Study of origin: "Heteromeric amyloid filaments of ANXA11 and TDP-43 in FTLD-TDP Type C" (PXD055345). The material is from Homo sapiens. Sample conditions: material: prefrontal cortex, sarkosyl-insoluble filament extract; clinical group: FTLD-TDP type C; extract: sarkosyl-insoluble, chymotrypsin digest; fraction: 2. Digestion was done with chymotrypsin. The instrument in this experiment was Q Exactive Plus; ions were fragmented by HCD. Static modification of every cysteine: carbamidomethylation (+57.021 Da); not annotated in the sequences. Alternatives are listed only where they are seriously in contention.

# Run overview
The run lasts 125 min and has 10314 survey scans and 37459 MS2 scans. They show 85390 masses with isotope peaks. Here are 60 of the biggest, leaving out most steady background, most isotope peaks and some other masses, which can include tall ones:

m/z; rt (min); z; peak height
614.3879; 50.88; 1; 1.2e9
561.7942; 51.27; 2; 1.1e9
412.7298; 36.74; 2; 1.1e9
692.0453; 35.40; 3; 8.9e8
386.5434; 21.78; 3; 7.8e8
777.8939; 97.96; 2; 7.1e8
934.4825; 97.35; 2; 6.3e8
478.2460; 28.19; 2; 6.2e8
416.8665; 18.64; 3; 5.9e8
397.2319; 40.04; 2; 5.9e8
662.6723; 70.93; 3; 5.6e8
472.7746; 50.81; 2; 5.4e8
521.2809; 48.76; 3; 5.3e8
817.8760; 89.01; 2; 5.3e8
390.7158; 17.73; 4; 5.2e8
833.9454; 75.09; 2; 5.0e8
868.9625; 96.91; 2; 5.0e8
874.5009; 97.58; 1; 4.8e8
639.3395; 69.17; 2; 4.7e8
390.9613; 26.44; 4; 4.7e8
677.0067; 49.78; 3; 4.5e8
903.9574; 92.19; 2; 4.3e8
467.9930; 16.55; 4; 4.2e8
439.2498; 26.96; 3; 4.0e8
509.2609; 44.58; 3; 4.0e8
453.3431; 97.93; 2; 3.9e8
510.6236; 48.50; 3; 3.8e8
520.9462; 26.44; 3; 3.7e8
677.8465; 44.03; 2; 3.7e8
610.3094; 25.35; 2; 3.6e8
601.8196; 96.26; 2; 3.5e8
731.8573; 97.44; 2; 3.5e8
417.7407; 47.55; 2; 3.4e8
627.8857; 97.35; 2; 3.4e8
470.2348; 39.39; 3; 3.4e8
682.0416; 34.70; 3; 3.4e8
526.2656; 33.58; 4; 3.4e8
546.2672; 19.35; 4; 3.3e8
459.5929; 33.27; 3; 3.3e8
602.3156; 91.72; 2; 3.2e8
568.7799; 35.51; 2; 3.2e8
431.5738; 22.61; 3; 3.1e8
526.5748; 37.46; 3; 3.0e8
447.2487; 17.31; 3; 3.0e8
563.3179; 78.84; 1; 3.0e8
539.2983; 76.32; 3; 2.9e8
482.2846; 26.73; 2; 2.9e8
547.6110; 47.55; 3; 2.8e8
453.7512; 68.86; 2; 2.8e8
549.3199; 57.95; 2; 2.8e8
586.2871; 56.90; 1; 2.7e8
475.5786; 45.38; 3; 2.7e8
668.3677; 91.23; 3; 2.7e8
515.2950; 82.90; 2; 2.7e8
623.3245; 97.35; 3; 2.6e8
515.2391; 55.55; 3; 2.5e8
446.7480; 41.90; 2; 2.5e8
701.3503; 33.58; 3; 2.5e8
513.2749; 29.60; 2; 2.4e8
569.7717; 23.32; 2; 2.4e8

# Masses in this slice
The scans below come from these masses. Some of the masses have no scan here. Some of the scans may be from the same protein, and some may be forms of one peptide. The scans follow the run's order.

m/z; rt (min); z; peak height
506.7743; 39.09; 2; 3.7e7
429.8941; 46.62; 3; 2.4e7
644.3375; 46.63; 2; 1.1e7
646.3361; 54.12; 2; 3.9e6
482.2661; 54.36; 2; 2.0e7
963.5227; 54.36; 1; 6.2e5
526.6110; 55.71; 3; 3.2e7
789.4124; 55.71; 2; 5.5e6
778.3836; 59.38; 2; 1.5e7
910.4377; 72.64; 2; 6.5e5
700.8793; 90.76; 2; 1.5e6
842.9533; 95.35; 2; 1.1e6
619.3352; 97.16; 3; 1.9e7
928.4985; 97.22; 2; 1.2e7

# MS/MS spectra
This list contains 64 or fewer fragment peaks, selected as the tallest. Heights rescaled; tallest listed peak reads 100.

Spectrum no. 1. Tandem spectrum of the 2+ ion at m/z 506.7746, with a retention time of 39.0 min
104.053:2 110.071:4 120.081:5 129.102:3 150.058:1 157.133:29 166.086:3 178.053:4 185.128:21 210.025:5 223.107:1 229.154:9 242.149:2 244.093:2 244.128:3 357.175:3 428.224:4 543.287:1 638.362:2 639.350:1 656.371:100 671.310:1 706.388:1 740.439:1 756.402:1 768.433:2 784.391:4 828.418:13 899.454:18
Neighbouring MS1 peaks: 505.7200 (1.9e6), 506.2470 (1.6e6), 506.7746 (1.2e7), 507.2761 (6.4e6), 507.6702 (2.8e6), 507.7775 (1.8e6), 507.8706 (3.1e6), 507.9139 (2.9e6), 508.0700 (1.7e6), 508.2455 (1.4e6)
Top hit: IAGDPRSSPL
Probability correct: 0.99
Protein: AP-2 complex subunit alpha-2 (AP2A2, O94973)
Fragment matches: 229.15 y2 +PL, 656.37 y6, 828.42 y8 +GD, 899.45 y9 +A, 185.13 b2 +IA, 242.15 b3 +G, 357.18 b4 +D, 784.39 b8, 638.36 y6-H2O, 639.35 y6-NH3, 157.13 a2, 756.40 a8, 244.09 int AGD, 428.22 int PRSS

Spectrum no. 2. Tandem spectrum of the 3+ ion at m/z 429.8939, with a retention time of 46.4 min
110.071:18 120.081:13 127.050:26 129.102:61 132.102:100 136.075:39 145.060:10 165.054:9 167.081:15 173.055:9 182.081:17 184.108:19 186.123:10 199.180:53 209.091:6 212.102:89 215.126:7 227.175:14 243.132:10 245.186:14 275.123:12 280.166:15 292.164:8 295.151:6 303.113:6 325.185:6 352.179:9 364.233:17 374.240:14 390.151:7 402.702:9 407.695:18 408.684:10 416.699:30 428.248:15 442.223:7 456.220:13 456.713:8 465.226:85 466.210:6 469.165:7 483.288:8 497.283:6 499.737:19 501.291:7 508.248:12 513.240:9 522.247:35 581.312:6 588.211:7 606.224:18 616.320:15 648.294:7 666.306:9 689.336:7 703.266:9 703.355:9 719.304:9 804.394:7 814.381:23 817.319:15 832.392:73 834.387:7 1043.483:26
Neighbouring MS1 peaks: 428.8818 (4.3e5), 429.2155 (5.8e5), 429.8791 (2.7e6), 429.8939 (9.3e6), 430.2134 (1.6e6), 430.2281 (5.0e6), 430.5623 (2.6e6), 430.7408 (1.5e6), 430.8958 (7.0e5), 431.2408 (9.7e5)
Top hit: IIHHDSEPNLL
Probability correct: 0.99
Protein: AP-2 complex subunit alpha-2 (AP2A2, O94973)
Fragment matches: 132.10 y1 +L, 245.19 y2 +L, 227.18 b2 +II, 364.23 b3 +H, 501.29 b4 +H, 616.32 b5 +D, 703.36 b6 +S, 352.18 b6 2+, 832.39 b7 +E, 416.70 b7 2+, 465.23 b8 2+ +P, 1043.48 b9 +N, 522.25 b9 2+, 814.38 b7-H2O, 407.70 b7-H2O 2+, 456.22 b8-H2O 2+, 513.24 b9-H2O 2+, 199.18 a2, 804.39 a7, 184.11 int PN-CO, 212.10 int PN, 275.12 int HH, 325.19 int PNL, 390.15 int HHD, 469.17 int HDSE, 110.07 imm. H

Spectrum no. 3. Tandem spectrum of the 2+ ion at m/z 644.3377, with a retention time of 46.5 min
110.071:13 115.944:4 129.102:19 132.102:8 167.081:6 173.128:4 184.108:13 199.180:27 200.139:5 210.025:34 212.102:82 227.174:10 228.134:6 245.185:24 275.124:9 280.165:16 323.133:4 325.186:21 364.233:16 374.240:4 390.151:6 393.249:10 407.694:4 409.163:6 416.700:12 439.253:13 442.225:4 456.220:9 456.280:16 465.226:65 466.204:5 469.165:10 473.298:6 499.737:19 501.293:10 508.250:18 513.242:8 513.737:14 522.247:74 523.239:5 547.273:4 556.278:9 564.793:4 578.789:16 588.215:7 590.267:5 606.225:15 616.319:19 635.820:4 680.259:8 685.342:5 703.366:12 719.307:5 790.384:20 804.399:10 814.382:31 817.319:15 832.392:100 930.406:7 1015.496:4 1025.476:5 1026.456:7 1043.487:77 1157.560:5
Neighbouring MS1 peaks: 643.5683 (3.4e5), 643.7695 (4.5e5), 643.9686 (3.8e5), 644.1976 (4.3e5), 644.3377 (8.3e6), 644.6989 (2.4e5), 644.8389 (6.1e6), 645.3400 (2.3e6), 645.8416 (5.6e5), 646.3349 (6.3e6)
The same neutral mass as scan 2, in a different charge state and at about the same time. Shared peaks include scan 2's b5, b7, b7 2+, b8 2+, b9, b9 2+, y1 and y2.
Top hit: IIHHDSEPNLL
Probability correct: 0.99
Protein: AP-2 complex subunit alpha-2 (AP2A2, O94973)
Fragment matches: 132.10 y1 +L, 245.19 y2 +L, 456.28 y4 +PN, 227.17 b2 +II, 364.23 b3 +H, 501.29 b4 +H, 616.32 b5 +D, 832.39 b7 +SE, 416.70 b7 2+, 465.23 b8 2+ +P, 1043.49 b9 +N, 522.25 b9 2+, 578.79 b10 2+ +L, 439.25 y4-NH3, 1157.56 y10-NH3, 685.34 b6-H2O, 814.38 b7-H2O, 407.69 b7-H2O 2+, 456.22 b8-H2O 2+, 1025.48 b9-H2O, 1026.46 b9-NH3, 513.24 b9-H2O 2+, 513.74 b9-NH3 2+, 199.18 a2, 473.30 a4, 804.40 a7, 1015.50 a9, 635.82 parent-NH3 2+, 184.11 int PN-CO, 200.14 int NL-CO, 212.10 int PN, 228.13 int NL, 275.12 int HH, 325.19 int PNL, 390.15 int HHD, 469.17 int HDSE, 110.07 imm. H

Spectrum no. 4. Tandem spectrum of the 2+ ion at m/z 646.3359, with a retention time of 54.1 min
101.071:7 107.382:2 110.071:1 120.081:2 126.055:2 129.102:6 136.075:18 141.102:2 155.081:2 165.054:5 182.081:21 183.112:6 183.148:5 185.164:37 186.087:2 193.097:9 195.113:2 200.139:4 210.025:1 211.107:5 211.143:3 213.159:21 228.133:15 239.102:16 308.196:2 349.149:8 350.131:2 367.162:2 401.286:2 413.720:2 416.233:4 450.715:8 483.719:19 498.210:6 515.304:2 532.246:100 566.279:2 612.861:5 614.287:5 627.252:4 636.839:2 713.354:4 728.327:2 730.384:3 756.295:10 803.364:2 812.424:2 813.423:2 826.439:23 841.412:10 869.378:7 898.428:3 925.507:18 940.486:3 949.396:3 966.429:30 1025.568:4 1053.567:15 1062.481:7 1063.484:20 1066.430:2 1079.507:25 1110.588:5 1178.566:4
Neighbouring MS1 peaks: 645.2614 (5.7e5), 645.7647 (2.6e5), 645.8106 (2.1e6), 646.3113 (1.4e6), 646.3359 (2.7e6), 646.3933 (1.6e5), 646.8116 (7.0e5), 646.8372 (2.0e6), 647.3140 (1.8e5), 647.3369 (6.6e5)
Top hit: IVINRDDVQGY
Probability correct: 0.99
Protein: AP-2 complex subunit alpha-2 (AP2A2, O94973)
Fragment matches: 182.08 y1 +Y, 239.10 y2 +G, 367.16 y3 +Q, 966.43 y8, 483.72 y8 2+, 1079.51 y9 +I, 1178.57 y10 +V, 213.16 b2 +IV, 826.44 b7, 413.72 b7 2+, 925.51 b8 +V, 1053.57 b9 +Q, 1110.59 b10 +G, 349.15 y3-H2O, 350.13 y3-NH3, 949.40 y8-NH3, 1062.48 y9-NH3, 185.16 a2, 1025.57 a9, 186.09 int QG, 200.14 int IN-CO, 228.13 int IN, 101.07 imm. Q, 136.08 imm. Y

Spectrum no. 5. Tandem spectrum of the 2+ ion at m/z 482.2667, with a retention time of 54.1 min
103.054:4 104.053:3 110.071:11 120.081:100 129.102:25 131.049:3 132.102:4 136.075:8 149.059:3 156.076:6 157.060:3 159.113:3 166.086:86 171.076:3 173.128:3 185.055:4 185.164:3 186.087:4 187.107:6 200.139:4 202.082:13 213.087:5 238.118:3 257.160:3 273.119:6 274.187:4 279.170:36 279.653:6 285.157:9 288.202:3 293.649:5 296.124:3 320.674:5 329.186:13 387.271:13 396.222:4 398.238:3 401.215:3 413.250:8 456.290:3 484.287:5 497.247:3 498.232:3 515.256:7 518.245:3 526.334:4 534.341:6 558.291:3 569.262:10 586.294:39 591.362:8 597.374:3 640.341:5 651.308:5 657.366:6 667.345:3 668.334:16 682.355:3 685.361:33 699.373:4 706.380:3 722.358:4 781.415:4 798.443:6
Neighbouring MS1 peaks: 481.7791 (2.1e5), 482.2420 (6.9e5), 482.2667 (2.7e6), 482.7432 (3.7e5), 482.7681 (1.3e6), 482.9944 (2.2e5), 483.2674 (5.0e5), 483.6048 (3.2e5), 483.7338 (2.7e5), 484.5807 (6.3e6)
Top hit: SNAKNAVLF
Probability correct: 0.99
Protein: AP-2 complex subunit alpha-2 (AP2A2, O94973)
Fragment matches: 166.09 y1 +F, 279.17 y2 +L, 202.08 b2 +SN, 273.12 b3 +A, 401.22 b4 +K, 515.26 b5 +N, 586.29 b6 +A, 293.65 b6 2+, 685.36 b7 +V, 798.44 b8 +L, 185.06 b2-NH3, 497.25 b5-H2O, 498.23 b5-NH3, 569.26 b6-NH3, 667.35 b7-H2O, 668.33 b7-NH3, 781.42 b8-NH3, 657.37 a7, 186.09 int NA, 200.14 int AK, 285.16 int NAV, 398.24 int NAVL, 413.25 int KNAV, 120.08 imm. F

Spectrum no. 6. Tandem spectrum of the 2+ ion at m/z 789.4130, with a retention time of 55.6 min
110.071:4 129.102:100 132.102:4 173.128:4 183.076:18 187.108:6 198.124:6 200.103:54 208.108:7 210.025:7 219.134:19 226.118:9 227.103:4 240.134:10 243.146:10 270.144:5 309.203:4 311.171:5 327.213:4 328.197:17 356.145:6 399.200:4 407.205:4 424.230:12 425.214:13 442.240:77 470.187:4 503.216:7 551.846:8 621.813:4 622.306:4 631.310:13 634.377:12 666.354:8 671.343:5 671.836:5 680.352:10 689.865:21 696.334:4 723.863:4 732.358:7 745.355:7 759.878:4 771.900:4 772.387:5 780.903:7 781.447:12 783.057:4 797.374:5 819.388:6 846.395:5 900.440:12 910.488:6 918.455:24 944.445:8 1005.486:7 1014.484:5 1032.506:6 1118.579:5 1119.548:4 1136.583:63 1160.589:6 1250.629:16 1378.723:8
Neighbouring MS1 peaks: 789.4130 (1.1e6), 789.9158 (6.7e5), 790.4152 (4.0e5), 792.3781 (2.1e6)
Top hit: AQKNPEEFKTSVSL
Probability correct: 0.99
Protein: AP-2 complex subunit alpha-2 (AP2A2, O94973)
Fragment matches: 132.10 y1 +L, 219.13 y2 +S, 634.38 y6, 781.45 y7 +F, 910.49 y8 +E, 1136.58 y10 +PE, 1250.63 y11 +N, 1378.72 y12 +K, 689.87 y12 2+, 200.10 b2 +AQ, 328.20 b3 +K, 442.24 b4 +N, 797.37 b7 +PEE, 944.45 b8 +F, 680.35 b12 2+, 723.86 b13 2+ +S, 1118.58 y10-H2O, 1119.55 y10-NH3, 183.08 b2-NH3, 311.17 b3-NH3, 424.23 b4-H2O, 425.21 b4-NH3, 621.81 b11-H2O 2+, 622.31 b11-NH3 2+, 671.34 b12-H2O 2+, 671.84 b12-NH3 2+, 780.90 parent-NH3 2+, 187.11 int SV, 227.10 int PE, 243.15 int KN, 356.15 int PEE, 470.19 int NPEE, 503.22 int PEEF, 631.31 int PEEFK, 732.36 int PEEFKT

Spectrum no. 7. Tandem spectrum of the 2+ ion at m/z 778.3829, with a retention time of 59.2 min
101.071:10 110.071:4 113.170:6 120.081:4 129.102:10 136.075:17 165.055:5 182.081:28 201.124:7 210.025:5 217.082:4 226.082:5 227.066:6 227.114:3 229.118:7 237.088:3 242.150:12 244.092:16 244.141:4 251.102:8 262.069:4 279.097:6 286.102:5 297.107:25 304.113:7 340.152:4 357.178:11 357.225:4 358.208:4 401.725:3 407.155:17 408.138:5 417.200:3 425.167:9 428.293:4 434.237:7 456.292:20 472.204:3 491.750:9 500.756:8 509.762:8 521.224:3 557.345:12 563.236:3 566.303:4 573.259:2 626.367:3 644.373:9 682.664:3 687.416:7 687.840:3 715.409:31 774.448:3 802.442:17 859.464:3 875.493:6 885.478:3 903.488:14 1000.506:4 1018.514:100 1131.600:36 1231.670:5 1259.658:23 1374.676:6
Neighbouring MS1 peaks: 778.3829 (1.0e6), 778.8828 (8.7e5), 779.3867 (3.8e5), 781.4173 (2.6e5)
Top hit: SRIVTSASTDLQDY
Probability correct: 0.99
Protein: AP-2 complex subunit alpha-2 (AP2A2, O94973)
Fragment matches: 182.08 y1 +Y, 297.11 y2 +D, 425.17 y3 +Q, 244.14 b2 +SR, 357.23 b3 +I, 456.29 b4 +V, 557.35 b5 +T, 644.37 b6 +S, 715.41 b7 +A, 358.21 b7 2+, 802.44 b8 +S, 401.73 b8 2+, 903.49 b9 +T, 1018.51 b10 +D, 509.76 b10 2+, 1131.60 b11 +L, 566.30 b11 2+, 1259.66 b12 +Q, 1374.68 b13 +D, 687.84 b13 2+, 279.10 y2-H2O, 407.16 y3-H2O, 408.14 y3-NH3, 521.22 y4-NH3, 227.11 b2-NH3, 626.37 b6-H2O, 885.48 b9-H2O, 1000.51 b10-H2O, 500.76 b10-H2O 2+, 687.42 a7, 774.45 a8, 875.49 a9, 1231.67 a12, 201.12 int VT, 217.08 int TD, 229.12 int DL, 242.15 int LQ, 244.09 int QD, 286.10 int STD-H2O, 304.11 int STD, 357.18 int DLQ, 417.20 int STDL, 472.20 int DLQD, 101.07 imm. Q, 136.08 imm. Y

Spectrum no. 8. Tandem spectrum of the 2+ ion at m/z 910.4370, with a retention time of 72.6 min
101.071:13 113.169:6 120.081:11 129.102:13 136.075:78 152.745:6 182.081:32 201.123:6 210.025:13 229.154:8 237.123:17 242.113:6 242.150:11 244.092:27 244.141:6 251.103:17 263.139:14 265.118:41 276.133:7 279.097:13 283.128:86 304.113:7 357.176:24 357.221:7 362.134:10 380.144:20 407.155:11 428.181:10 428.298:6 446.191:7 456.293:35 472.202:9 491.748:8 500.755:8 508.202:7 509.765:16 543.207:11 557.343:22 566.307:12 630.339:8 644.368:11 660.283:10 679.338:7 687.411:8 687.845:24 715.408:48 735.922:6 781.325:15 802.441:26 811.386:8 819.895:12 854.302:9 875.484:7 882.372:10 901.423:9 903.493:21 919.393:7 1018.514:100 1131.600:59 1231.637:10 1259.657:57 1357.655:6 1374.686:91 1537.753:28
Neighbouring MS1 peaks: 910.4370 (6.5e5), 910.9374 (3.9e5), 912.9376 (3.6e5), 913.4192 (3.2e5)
Relative to scan 7, the neutral mass is about 264.11 Da heavier. Shared peaks include scan 7's b10, b10 2+, b11, b11 2+, b12, b13, b13 2+ and y1.
Top hit: SRIVTSASTDLQDYTY
Probability correct: 0.99
Protein: AP-2 complex subunit alpha-2 (AP2A2, O94973)
Fragment matches: 182.08 y1 +Y, 283.13 y2 +T, 446.19 y3 +Y, 244.14 b2 +SR, 357.22 b3 +I, 456.29 b4 +V, 557.34 b5 +T, 644.37 b6 +S, 715.41 b7 +A, 802.44 b8 +S, 903.49 b9 +T, 1018.51 b10 +D, 509.77 b10 2+, 1131.60 b11 +L, 566.31 b11 2+, 1259.66 b12 +Q, 630.34 b12 2+, 1374.69 b13 +D, 687.85 b13 2+, 1537.75 b14 +Y, 819.90 b15 2+ +T, 265.12 y2-H2O, 428.18 y3-H2O, 543.21 y4-H2O, 500.76 b10-H2O 2+, 1357.66 b13-NH3, 679.34 b13-NH3 2+, 811.39 b15-NH3 2+, 428.30 a4, 687.41 a7, 901.42 parent-H2O 2+, 201.12 int VT, 242.15 int LQ, 244.09 int QD, 251.10 int DY-CO, 279.10 int DY, 304.11 int STD, 357.18 int DLQ, 362.13 int DYT-H2O, 380.14 int DYT, 407.16 int QDY, 472.20 int DLQD, 508.20 int QDYT, 101.07 imm. Q, 136.08 imm. Y

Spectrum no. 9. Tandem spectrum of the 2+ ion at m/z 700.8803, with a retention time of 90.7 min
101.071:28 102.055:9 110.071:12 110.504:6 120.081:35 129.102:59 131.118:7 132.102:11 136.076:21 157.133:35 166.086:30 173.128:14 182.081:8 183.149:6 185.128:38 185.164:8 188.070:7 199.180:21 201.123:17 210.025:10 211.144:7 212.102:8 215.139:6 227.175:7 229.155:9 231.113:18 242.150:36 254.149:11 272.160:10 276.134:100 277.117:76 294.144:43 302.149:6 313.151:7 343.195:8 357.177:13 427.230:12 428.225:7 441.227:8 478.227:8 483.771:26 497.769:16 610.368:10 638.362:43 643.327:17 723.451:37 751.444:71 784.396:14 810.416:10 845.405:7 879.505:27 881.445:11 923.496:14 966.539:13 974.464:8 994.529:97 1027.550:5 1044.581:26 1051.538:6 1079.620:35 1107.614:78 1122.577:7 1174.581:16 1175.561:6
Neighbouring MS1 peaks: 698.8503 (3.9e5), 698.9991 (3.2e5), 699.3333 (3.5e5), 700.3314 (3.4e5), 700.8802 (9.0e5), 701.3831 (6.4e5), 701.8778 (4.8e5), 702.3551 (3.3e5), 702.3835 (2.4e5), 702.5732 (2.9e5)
Compared with scan 1, this peptide measures about 388.21 Da heavier. Shared peaks include that scan's b2, b3, b4 and b8. Shifted by that mass: scan 1's y6 to 1044.58 (y9 here).
Top hit: IAGDPRSSPLIQF
Probability correct: 0.99
Protein: AP-2 complex subunit alpha-2 (AP2A2, O94973)
Fragment matches: 166.09 y1 +F, 294.14 y2 +Q, 1044.58 y9, 185.13 b2 +IA, 242.15 b3 +G, 357.18 b4 +D, 784.40 b8, 881.45 b9 +P, 441.23 b9 2+, 994.53 b10 +L, 497.77 b10 2+, 1107.61 b11 +I, 276.13 y2-H2O, 277.12 y2-NH3, 1027.55 y9-NH3, 157.13 a2, 966.54 a10, 1079.62 a11, 183.15 int PL-CO, 199.18 int LI-CO, 211.14 int PL, 227.18 int LI, 428.23 int PRSS, 638.36 int PRSSPL, 101.07 imm. Q, 120.08 imm. F

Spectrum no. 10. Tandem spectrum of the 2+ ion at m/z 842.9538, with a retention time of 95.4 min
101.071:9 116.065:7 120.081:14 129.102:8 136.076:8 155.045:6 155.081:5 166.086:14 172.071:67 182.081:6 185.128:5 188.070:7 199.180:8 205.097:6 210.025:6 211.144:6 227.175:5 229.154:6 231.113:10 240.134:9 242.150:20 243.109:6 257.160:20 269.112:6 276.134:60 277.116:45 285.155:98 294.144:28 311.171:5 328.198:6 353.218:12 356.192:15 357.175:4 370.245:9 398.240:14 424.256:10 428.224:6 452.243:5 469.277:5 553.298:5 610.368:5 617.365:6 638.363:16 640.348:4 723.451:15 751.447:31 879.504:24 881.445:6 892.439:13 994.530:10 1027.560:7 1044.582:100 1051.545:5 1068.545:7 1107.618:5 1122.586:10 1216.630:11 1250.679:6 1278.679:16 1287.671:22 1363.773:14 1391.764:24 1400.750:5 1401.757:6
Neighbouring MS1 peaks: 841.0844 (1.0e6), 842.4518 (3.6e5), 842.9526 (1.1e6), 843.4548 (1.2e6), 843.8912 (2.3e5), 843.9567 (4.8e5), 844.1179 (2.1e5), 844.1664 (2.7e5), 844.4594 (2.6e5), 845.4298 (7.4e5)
Relative to scan 9, this peptide measures about 284.15 Da heavier. Shared peaks include scan 9's y1, y2 and y9. Shifted by that mass: that scan's b2 to 469.28 (b5 here), b8 to 1068.55 (b11 here), b10 to 1278.68 (b13 here), b11 to 1391.76 (b14 here).
Top hit: GNLIAGDPRSSPLIQF
Probability correct: 0.99
Protein: AP-2 complex subunit alpha-2 (AP2A2, O94973)
Fragment matches: 166.09 y1 +F, 294.14 y2 +Q, 617.37 y5 +PLI, 1044.58 y9, 1216.63 y11 +GD, 1287.67 y12 +A, 1400.75 y13 +I, 172.07 b2 +GN, 285.16 b3 +L, 398.24 b4 +I, 469.28 b5 +A, 1068.55 b11, 1278.68 b13 +PL, 1391.76 b14 +I, 276.13 y2-H2O, 277.12 y2-NH3, 1027.56 y9-NH3, 155.05 b2-NH3, 257.16 a3, 370.25 a4, 1250.68 a13, 1363.77 a14, 185.13 int IA, 199.18 int LI-CO, 211.14 int PL, 227.18 int LI, 242.15 int IQ, 357.18 int IAGD, 428.22 int PRSS, 638.36 int PRSSPL, 101.07 imm. Q, 120.08 imm. F, 1401.76 y13 iso1

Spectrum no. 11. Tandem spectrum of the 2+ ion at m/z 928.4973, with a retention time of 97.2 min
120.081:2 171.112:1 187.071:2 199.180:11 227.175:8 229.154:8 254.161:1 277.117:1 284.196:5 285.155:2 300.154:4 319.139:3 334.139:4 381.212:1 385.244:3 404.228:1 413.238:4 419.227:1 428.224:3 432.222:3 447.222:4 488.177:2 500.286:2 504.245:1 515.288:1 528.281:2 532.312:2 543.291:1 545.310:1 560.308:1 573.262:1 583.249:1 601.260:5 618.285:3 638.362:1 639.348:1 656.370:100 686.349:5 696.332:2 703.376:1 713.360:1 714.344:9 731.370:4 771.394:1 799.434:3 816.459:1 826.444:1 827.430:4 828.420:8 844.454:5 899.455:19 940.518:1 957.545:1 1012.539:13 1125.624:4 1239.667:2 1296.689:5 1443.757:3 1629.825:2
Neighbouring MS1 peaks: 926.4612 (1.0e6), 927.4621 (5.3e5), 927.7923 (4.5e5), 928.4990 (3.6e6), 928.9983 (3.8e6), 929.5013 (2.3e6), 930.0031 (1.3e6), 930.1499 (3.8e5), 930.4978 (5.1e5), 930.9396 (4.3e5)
Against scan 1, this peptide measures about 843.45 Da heavier. Shared peaks include that scan's y2, y6, y8 and y9.
Top hit: ILGEFGNLIAGDPRSSPL
Probability correct: 0.99
Protein: AP-2 complex subunit alpha-2 (AP2A2, O94973)
Fragment matches: 229.15 y2 +PL, 656.37 y6, 771.39 y7 +D, 828.42 y8 +G, 899.46 y9 +A, 1012.54 y10 +I, 1125.62 y11 +L, 1239.67 y12 +N, 1296.69 y13 +G, 1443.76 y14 +F, 1629.83 y16 +GE, 227.18 b2 +IL, 284.20 b3 +G, 413.24 b4 +E, 560.31 b5 +F, 731.37 b7 +GN, 844.45 b8 +L, 957.55 b9 +I, 638.36 y6-H2O, 639.35 y6-NH3, 713.36 b7-H2O, 714.34 b7-NH3, 826.44 b8-H2O, 827.43 b8-NH3, 940.52 b9-NH3, 199.18 a2, 385.24 a4, 532.31 a5, 703.38 a7, 816.46 a8, 171.11 int LG, 187.07 int GE, 254.16 int PR, 277.12 int EF, 285.16 int GNL, 300.15 int LGE, 319.14 int FGN, 334.14 int GEF, 428.22 int PRSS, 432.22 int FGNL, 447.22 int LGEF, 120.08 imm. F

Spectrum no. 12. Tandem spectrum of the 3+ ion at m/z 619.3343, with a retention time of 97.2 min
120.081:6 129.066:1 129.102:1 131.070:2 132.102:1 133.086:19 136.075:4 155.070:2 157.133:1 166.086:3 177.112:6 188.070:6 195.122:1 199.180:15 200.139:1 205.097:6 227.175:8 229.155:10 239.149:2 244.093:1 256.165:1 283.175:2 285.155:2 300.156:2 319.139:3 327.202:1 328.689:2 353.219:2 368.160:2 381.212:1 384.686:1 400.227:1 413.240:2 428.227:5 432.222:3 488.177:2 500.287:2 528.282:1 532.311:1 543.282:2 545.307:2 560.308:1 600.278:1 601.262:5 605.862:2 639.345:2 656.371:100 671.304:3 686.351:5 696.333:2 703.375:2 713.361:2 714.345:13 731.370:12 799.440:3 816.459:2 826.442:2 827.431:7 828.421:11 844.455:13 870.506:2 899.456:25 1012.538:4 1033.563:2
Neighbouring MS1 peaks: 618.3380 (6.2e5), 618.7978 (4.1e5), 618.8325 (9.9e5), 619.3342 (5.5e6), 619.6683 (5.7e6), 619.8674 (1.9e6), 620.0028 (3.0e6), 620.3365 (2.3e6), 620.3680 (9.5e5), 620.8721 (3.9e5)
Same neutral mass as scan 11, at another charge and at about the same time. Shared peaks include scan 11's b5, b7, b8, y2, y6, y8, y9 and y10.
Top hit: ILGEFGNLIAGDPRSSPL
Probability correct: 0.99
Protein: AP-2 complex subunit alpha-2 (AP2A2, O94973)
Fragment matches: 132.10 y1 +L, 229.16 y2 +P, 656.37 y6, 328.69 y6 2+, 828.42 y8 +GD, 899.46 y9 +A, 1012.54 y10 +I, 227.18 b2 +IL, 413.24 b4 +GE, 560.31 b5 +F, 731.37 b7 +GN, 844.46 b8 +L, 639.35 y6-NH3, 713.36 b7-H2O, 714.35 b7-NH3, 826.44 b8-H2O, 827.43 b8-NH3, 199.18 a2, 532.31 a5, 703.38 a7, 816.46 a8, 129.07 int AG, 205.10 int FG, 244.09 int AGD, 285.16 int GNL, 300.16 int LGE, 319.14 int FGN, 428.23 int PRSS, 432.22 int FGNL, 120.08 imm. F

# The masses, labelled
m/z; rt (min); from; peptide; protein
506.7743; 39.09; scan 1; IAGDPRSSPL; AP2A2
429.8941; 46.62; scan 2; IIHHDSEPNLL; AP2A2
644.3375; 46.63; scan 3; IIHHDSEPNLL; AP2A2
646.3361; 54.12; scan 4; IVINRDDVQGY; AP2A2
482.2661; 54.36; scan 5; SNAKNAVLF; AP2A2
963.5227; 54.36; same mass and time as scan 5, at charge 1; SNAKNAVLF; AP2A2
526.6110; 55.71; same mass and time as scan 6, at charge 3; AQKNPEEFKTSVSL; AP2A2
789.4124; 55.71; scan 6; AQKNPEEFKTSVSL; AP2A2
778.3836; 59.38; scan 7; SRIVTSASTDLQDY; AP2A2
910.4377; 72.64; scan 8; SRIVTSASTDLQDYTY; AP2A2
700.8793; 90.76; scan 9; IAGDPRSSPLIQF; AP2A2
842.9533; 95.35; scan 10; GNLIAGDPRSSPLIQF; AP2A2
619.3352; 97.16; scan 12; ILGEFGNLIAGDPRSSPL; AP2A2
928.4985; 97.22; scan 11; ILGEFGNLIAGDPRSSPL; AP2A2

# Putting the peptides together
- Scans 1, 2, 3, 4, 5, 6, 7, 8, 9, 10, 11 and 12: 10 peptides of AP-2 complex subunit alpha-2 (AP2A2, O94973). These scans cover residues 215-228, 234-249, 302-310, 316-326, 467-477 and 502-522 of its 939 residues.